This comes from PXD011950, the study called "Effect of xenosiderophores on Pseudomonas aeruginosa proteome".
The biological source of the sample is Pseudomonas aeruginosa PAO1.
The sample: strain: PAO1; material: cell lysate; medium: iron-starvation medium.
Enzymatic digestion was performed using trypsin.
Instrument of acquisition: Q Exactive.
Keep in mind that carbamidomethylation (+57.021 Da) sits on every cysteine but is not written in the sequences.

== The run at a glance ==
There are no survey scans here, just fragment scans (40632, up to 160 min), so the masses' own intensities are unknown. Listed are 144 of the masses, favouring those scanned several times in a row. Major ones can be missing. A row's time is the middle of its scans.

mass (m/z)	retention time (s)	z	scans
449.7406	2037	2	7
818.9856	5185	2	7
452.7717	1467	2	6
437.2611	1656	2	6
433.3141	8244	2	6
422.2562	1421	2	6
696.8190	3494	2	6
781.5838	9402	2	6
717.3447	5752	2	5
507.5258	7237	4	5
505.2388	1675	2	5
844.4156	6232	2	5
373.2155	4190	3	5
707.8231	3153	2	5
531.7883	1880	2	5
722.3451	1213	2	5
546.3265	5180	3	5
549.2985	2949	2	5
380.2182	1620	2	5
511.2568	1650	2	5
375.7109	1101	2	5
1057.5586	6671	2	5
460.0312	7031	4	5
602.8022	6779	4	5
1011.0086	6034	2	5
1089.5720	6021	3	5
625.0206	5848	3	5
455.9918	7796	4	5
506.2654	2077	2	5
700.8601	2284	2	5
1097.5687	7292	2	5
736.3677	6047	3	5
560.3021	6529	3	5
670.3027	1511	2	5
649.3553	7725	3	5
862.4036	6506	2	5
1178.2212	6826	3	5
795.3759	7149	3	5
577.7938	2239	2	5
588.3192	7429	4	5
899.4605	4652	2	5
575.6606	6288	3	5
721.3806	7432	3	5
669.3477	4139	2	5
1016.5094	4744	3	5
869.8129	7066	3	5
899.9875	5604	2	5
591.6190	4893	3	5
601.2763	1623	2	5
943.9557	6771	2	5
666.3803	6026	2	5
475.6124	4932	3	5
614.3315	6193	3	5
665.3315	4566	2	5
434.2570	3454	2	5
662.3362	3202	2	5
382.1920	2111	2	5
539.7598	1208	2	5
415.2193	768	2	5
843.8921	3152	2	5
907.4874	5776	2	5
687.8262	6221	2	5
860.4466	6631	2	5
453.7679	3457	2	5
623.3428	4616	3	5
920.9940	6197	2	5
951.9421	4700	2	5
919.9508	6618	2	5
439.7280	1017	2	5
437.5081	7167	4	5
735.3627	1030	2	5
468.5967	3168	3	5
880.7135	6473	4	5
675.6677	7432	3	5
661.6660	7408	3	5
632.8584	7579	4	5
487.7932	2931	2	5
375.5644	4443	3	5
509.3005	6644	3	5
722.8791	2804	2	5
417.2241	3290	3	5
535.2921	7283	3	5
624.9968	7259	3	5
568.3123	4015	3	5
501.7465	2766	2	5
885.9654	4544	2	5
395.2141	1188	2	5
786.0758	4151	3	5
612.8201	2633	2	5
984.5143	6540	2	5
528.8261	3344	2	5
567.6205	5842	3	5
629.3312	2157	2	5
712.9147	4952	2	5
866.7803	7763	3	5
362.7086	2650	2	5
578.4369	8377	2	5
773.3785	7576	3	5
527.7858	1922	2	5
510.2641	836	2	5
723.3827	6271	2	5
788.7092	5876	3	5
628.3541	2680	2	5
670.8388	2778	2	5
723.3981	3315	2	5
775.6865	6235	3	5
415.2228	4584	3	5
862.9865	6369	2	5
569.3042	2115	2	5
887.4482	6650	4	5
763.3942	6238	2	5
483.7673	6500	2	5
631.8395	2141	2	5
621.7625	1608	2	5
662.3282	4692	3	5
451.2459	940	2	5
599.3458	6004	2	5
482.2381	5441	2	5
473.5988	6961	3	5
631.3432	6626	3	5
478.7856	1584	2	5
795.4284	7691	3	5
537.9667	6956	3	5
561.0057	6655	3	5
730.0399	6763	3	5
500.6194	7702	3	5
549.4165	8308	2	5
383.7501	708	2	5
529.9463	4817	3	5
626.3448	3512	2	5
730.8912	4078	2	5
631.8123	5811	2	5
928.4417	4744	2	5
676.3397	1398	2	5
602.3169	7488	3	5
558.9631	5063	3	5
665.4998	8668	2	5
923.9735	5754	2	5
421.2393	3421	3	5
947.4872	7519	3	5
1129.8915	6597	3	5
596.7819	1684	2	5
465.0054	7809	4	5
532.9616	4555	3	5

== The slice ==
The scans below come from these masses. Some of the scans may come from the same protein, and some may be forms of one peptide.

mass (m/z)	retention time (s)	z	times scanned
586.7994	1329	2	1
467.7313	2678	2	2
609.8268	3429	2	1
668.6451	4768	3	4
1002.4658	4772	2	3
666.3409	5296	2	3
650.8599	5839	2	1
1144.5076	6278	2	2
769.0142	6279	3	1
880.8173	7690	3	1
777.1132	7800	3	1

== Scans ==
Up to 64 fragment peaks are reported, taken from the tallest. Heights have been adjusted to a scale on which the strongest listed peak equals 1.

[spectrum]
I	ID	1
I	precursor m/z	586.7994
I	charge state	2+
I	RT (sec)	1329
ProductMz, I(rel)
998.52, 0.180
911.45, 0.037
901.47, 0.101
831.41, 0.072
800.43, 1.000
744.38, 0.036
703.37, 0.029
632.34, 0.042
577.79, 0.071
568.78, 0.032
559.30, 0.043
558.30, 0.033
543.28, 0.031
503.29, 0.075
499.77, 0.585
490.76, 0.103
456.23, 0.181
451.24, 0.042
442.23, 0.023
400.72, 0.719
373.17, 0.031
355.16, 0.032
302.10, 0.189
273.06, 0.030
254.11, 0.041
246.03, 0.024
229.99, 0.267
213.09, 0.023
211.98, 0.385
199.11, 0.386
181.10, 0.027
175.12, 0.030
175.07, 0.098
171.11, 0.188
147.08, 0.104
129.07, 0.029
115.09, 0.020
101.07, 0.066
Labelled peaks: y1 = 175.12; y4 = 503.29; y5 = 632.34; y6 = 703.37; y7 = 800.43; y7++ = 400.72; y8 = 901.47; y8++ = 451.24; y9 = 998.52; y9++ = 499.77; y10++ = 543.28; b2 = 175.07; b4 = 373.17; y8-H2O++ = 442.23; y9-H2O++ = 490.76; b3-H2O = 254.11; b4-H2O = 355.16; a2 = 147.08; p-H2O++ = 577.79; internal PT-CO = 171.11; internal PT-H2O = 181.10; internal PT = 199.11
Likeliest peptide: SSPTPAEAKER
Assignment confidence: almost certain, 99%

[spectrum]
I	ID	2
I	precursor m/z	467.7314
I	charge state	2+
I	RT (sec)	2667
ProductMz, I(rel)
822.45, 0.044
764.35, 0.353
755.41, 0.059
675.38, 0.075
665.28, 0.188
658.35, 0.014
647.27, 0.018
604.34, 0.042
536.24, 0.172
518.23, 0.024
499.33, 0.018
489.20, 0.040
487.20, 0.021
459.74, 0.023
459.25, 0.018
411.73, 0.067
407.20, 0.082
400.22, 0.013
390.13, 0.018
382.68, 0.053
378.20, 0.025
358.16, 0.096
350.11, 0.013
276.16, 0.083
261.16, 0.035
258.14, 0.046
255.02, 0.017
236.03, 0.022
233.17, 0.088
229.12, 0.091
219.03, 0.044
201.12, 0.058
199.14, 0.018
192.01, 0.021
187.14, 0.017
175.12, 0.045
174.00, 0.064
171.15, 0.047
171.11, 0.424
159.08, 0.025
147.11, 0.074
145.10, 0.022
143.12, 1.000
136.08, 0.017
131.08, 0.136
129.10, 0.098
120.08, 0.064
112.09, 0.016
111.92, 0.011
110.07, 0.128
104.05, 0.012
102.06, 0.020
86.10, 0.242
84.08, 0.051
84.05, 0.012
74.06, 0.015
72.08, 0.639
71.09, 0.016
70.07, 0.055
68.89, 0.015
Labelled peaks: y1 = 147.11; y2 = 276.16; y3 = 407.20; y4 = 536.24; y5 = 665.28; y6 = 764.35; y6++ = 382.68; b2 = 171.11; y1-H2O = 129.10; y2-H2O = 258.14; y4-H2O = 518.23; y5-H2O = 647.27; a2 = 143.12; internal VV-CO = 171.15; internal VV = 199.14; internal VE-CO = 201.12; internal VE = 229.12; internal VEE = 358.16; internal EEM = 390.13; internal VEEM = 489.20; V immonium = 72.08; E-H2O immonium = 84.05; K-NH3 immonium = 84.08; E immonium = 102.06; M immonium = 104.05
Likeliest peptide: AVVEEMEK
Assignment confidence: almost certain, 99%

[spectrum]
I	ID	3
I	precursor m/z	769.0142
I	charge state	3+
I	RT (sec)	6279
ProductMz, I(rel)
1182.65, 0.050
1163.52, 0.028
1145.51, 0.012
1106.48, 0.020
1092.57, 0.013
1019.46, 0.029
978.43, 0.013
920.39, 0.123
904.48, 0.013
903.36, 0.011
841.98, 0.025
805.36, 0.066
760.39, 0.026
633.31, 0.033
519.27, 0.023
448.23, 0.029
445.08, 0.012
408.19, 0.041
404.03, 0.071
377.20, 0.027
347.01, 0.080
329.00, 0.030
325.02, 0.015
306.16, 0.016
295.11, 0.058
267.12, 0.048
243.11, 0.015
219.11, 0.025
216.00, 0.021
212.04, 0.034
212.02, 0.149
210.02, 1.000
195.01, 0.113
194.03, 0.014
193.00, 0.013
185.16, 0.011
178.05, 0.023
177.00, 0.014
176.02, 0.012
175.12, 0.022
Labelled peaks: y1 = 175.12; y2 = 306.16; y3 = 377.20; y4 = 448.23; y5 = 519.27; y6 = 633.31; y8 = 805.36; y9 = 920.39; y10 = 1019.46; y11 = 1106.48; y12 = 1163.52; y9-NH3 = 903.36; y12-H2O = 1145.51
Likeliest peptide: YM[Oxidation]LVDGQGNFGSVDGDNAAAMR isolated at M+1
Assignment confidence: highly likely, 85%

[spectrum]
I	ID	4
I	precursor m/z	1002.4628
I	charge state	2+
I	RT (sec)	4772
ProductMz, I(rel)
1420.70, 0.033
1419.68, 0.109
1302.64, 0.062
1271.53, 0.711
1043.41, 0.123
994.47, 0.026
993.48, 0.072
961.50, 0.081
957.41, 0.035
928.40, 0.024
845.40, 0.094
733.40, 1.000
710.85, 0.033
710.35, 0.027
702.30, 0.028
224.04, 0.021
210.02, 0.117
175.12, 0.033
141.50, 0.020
Labelled peaks: y1 = 175.12; y6 = 733.40; y8 = 961.50; y11 = 1302.64; y14++ = 845.40; b7 = 702.30; b9 = 928.40; b10 = 1043.41; b12 = 1271.53
Likeliest peptide: AGADACRPEDLDPQYGLR
Assignment confidence: highly likely, 90%

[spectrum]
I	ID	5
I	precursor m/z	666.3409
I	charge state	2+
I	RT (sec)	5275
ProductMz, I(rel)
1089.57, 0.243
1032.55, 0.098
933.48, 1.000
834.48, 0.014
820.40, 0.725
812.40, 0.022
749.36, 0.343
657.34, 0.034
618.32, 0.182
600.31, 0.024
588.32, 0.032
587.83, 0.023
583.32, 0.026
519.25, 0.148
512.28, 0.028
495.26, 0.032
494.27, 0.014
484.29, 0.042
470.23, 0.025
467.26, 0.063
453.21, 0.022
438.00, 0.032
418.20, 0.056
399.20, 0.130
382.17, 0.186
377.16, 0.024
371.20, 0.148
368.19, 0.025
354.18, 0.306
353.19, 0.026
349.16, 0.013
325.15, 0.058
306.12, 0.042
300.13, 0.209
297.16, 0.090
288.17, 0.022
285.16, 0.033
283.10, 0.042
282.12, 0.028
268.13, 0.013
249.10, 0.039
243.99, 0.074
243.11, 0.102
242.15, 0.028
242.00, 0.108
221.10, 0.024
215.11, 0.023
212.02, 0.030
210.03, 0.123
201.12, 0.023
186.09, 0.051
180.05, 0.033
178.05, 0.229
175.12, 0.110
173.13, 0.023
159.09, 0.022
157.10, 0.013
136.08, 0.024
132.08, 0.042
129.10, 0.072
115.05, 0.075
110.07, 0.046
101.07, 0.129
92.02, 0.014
Labelled peaks: y1 = 175.12; y3 = 418.20; y4 = 519.25; y5 = 618.32; y6 = 749.36; y7 = 820.40; y8 = 933.48; y9 = 1032.55; y10 = 1089.57; b2 = 115.05; b3 = 243.11; b4 = 300.13; b5 = 399.20; b6 = 512.28; b7 = 583.32; y5-H2O = 600.31; b4-H2O = 282.12; b4-NH3 = 283.10; b5-NH3 = 382.17; b6-H2O = 494.27; b6-NH3 = 495.26; a3 = 215.11; a5 = 371.20; p-H2O++ = 657.34; internal GV-CO = 129.10; internal GV = 157.10; internal VT-CO = 173.13; internal GQ = 186.09; internal VT = 201.12; internal QGV = 285.16; Q immonium = 101.07
Likeliest peptide: GGQGVIAMVTNER
Assignment confidence: almost certain, 99%

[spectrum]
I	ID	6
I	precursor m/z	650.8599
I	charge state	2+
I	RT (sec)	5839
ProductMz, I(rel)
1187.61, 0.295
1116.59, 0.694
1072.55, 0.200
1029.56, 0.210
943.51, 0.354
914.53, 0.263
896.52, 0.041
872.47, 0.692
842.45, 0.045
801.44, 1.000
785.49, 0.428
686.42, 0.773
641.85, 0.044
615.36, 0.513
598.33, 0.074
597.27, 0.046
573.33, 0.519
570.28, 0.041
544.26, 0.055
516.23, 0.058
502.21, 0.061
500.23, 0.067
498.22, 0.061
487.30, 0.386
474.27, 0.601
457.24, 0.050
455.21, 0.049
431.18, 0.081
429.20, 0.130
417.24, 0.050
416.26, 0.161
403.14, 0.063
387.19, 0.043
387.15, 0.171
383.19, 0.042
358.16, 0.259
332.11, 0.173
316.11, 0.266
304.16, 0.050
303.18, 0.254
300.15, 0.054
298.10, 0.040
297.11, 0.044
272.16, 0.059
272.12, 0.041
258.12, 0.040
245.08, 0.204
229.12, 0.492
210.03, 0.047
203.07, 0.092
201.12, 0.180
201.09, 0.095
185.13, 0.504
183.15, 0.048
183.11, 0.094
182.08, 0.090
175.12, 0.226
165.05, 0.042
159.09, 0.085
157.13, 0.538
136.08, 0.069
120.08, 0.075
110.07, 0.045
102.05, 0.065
Labelled peaks: y1 = 175.12; y3 = 417.24; y4 = 474.27; y5 = 573.33; y6 = 686.42; y7 = 785.49; y8 = 914.53; y9 = 1029.56; y10 = 1116.59; b2 = 185.13; b3 = 272.16; b4 = 387.19; b5 = 516.23; y4-NH3 = 457.24; y8-H2O = 896.52; b5-H2O = 498.22; a2 = 157.13; p-H2O++ = 641.85; internal SD = 203.07; internal DE = 245.08; internal GLE = 300.15; internal SDE = 332.11; internal ASDE = 403.14; internal SDEV = 431.18; E immonium = 102.05
Likeliest peptide: LASDEVLVGLER
Assignment confidence: almost certain, 99%
Probably mixed in: LDEAAWQALGAR (2+), giving b2 = 229.12; y3 = 303.18; b3 = 358.16; y4 = 416.26; b4 = 429.20; y5 = 487.30; b5 = 500.23; y6 = 615.36; y7 = 801.44; y8 = 872.47; y9 = 943.51; y10 = 1072.55

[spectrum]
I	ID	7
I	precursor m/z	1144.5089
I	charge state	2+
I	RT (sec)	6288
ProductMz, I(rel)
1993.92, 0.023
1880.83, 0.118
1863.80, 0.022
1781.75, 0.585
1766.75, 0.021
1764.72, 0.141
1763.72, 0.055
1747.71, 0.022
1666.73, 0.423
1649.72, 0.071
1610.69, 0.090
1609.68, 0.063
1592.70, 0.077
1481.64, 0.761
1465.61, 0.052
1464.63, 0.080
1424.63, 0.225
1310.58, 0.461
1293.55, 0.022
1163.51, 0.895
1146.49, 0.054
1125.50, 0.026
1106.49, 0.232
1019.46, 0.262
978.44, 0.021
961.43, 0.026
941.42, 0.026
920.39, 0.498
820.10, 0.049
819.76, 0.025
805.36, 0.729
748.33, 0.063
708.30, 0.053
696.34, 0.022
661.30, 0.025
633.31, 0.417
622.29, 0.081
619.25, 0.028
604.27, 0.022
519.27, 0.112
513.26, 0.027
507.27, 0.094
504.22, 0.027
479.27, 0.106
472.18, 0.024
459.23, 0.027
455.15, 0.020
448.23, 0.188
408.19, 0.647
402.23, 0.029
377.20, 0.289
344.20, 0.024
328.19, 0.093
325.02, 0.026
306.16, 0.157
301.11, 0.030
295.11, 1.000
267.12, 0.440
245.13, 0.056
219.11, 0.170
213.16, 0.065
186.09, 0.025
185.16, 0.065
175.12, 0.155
Labelled peaks: y1 = 175.12; y2 = 306.16; y3 = 377.20; y4 = 448.23; y5 = 519.27; y6 = 633.31; y7 = 748.33; y8 = 805.36; y9 = 920.39; y10 = 1019.46; y11 = 1106.49; y12 = 1163.51; y13 = 1310.58; y14 = 1424.63; y15 = 1481.64; y17 = 1666.73; y18 = 1781.75; y19 = 1880.83; b2 = 295.11; b3 = 408.19; b4 = 507.27; b5 = 622.29; b9 = 978.44; b10 = 1125.50; y12-NH3 = 1146.49; y13-NH3 = 1293.55; y18-H2O = 1763.72; y18-NH3 = 1764.72; y19-NH3 = 1863.80; b6-H2O = 661.30; a2 = 267.12; a4 = 479.27; internal LV-CO = 185.16; internal GQ = 186.09; internal LV = 213.16; internal ML = 245.13; internal DGQ = 301.11; internal LVD = 328.19; internal MLV = 344.20; internal MLVD = 459.23
Likeliest peptide: YMLVDGQGNFGSVDGDNAAAMR
Assignment confidence: almost certain, 99%

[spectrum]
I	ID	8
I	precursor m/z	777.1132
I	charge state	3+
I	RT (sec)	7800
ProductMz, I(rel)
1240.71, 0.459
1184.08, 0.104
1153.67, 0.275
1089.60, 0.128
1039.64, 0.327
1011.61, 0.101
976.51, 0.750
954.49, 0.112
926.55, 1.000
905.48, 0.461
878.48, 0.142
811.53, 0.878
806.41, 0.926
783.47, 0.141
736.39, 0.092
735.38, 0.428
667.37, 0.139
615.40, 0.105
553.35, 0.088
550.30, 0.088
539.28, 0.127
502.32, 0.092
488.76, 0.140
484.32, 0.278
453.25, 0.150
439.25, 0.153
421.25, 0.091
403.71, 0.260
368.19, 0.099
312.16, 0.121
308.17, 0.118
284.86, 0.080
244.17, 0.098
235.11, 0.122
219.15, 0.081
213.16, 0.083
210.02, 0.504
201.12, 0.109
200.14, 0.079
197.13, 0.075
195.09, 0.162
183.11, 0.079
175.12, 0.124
Labelled peaks: y4 = 502.32; y5 = 615.40; y7 = 811.53; y8 = 926.55; y9 = 1039.64; y10 = 1153.67; y11 = 1240.71; b2 = 195.09; b3 = 308.17; b4 = 421.25; b5 = 550.30; b7 = 735.38; b7++ = 368.19; b8 = 806.41; b8++ = 403.71; b9 = 905.48; b9++ = 453.25; b10 = 976.51; b10++ = 488.76; b11 = 1089.60; internal LS-H2O = 183.11; internal PV = 197.13; internal LS = 201.12; internal VI = 213.16; internal DPV = 312.16
Likeliest peptide: GHILEGQAVALSNIDPVIELIK
Assignment confidence: almost certain, 99%

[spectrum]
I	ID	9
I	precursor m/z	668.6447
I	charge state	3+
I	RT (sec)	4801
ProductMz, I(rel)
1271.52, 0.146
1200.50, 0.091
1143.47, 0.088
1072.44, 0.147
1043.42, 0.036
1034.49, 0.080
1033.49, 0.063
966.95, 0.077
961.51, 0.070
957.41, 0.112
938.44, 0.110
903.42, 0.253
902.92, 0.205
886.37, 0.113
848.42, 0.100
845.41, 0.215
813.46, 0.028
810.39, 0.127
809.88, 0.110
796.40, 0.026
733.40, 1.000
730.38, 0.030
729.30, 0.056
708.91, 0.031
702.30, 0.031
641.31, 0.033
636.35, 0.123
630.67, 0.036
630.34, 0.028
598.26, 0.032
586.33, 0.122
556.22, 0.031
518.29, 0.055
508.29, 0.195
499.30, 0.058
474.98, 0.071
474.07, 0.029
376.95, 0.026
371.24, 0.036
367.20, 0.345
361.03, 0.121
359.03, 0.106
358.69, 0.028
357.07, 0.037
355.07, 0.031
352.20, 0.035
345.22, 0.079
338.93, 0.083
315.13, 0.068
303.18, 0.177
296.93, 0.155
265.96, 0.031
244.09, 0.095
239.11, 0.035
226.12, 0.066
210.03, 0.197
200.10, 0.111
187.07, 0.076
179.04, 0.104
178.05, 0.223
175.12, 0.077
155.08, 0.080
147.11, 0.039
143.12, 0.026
The same neutral mass as scan 4, in a different charge state and at about the same time. The peaks in common include that scan's b7, b10, y1, y6, y8 and y14++.
Labelled peaks: y1 = 175.12; y3 = 345.22; y4 = 508.29; y5 = 636.35; y6 = 733.40; y6++ = 367.20; y7 = 848.42; y8 = 961.51; y13++ = 809.88; y14++ = 845.41; y15++ = 902.92; y16++ = 938.44; y17++ = 966.95; b3 = 200.10; b4 = 315.13; b7 = 702.30; b10 = 1043.42; y6-NH3++ = 358.69; internal AD = 187.07; internal PQ = 226.12; internal GAD = 244.09; y13++ iso1 = 810.39; y15++ iso1 = 903.42
Likeliest peptide: AGADACRPEDLDPQYGLR
Assignment confidence: almost certain, 99%

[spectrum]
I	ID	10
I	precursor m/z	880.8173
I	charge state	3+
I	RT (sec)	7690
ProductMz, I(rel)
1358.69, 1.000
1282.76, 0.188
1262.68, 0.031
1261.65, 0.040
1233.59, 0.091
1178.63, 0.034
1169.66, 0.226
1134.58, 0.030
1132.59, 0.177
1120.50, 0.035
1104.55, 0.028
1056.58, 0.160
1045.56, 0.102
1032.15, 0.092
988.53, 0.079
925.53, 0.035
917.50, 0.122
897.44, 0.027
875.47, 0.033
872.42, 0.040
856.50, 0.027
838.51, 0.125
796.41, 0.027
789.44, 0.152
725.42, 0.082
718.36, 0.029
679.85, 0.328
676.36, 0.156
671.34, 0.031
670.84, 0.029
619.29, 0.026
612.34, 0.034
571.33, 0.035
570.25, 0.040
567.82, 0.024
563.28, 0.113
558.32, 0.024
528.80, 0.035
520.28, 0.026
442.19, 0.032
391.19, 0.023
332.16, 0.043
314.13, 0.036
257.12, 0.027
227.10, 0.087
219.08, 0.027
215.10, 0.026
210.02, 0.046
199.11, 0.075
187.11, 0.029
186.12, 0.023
Labelled peaks: y3 = 391.19; y5 = 563.28; y6 = 676.36; y7 = 789.44; y8 = 917.50; y9 = 988.53; y10 = 1045.56; y11 = 1132.59; y12 = 1261.65; y13 = 1358.69; y13++ = 679.85; b6 = 612.34; b7 = 725.42; b8 = 838.51; b9 = 925.53; b10 = 1056.58; b10++ = 528.80; b11 = 1169.66; b12 = 1282.76; y13-H2O++ = 670.84; y13-NH3++ = 671.34; y21-NH3++ = 1134.58; b10-NH3++ = 520.28; internal GK = 186.12; internal PE-CO = 199.11; internal SM = 219.08; internal PE = 227.10; internal QQ = 257.12; internal PES = 314.13; internal ISM = 332.16; internal PESGA = 442.19; internal PESGAQ = 570.25
Likeliest peptide: LGKGQQLISMLIPESGAQILTASER
Assignment confidence: almost certain, 99%

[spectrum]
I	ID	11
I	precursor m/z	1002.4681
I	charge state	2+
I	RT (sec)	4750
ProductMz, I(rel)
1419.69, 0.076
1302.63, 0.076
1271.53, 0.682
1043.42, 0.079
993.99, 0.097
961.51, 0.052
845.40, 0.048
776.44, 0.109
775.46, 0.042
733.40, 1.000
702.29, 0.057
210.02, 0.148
The same neutral mass as scan 9, at another charge. Recurring here: scan 9's b7, b10, y6, y8 and y14++.
Labelled peaks: y6 = 733.40; y8 = 961.51; y11 = 1302.63; y14++ = 845.40; b7 = 702.29; b10 = 1043.42; b12 = 1271.53
Likeliest peptide: AGADACRPEDLDPQYGLR
Assignment confidence: about even, 60%

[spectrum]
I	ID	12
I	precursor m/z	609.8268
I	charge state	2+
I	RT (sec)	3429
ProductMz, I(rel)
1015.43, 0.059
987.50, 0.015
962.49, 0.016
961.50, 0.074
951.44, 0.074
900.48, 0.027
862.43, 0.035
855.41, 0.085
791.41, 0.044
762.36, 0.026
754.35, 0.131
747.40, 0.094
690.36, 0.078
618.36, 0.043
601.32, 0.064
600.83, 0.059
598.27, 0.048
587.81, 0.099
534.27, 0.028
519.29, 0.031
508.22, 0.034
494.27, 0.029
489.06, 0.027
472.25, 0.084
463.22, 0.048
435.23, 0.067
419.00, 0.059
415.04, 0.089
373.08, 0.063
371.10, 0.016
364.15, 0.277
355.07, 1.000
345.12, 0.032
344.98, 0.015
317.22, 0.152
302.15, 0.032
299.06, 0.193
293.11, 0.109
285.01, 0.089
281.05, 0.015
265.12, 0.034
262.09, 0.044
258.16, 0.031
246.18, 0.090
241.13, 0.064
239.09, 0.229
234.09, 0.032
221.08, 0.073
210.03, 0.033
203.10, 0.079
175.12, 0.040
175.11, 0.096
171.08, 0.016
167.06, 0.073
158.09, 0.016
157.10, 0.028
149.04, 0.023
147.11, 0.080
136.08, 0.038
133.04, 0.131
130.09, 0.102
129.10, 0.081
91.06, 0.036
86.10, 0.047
Labelled peaks: y1 = 175.12; y5 = 519.29; y6 = 618.36; y7 = 747.40; y8 = 862.43; b2 = 258.16; b4 = 472.25; b8 = 900.48; b9 = 987.50; y1-NH3 = 158.09; y3-NH3 = 302.15; b2-NH3 = 241.13; p-H2O++ = 600.83; p-NH3++ = 601.32; L/I immonium = 86.10
Likeliest peptide: TRVDEVSLSGR
Assignment confidence: almost certain, 99%

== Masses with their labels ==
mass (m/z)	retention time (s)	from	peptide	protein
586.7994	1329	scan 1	SSPTPAEAKER	gyrA
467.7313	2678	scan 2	AVVEEMEK	gyrA
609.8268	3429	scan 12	TRVDEVSLSGR	gyrA
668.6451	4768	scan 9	AGADACRPEDLDPQYGLR	gyrA
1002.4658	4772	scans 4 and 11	AGADACRPEDLDPQYGLR	gyrA
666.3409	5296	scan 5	GGQGVIAMVTNER	gyrA
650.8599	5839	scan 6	LASDEVLVGLER	gyrA
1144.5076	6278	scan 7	YMLVDGQGNFGSVDGDNAAAMR	gyrA
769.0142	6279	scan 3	YM[Oxidation]LVDGQGNFGSVDGDNAAAMR isolated at M+1	gyrA
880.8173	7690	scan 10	LGKGQQLISMLIPESGAQILTASER	gyrA
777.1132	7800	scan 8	GHILEGQAVALSNIDPVIELIK	gyrA

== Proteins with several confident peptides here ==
- Scans 1, 2, 3, 4, 5, 6, 7, 8, 9, 10 and 12: 9 peptides of DNA gyrase subunit A (gyrA, P48372). These scans cover residues 100-121, 246-253, 378-410, 428-445, 770-794, 811-823, 851-861 and 871-882 of its 923 residues. Scan 11 may belong here too.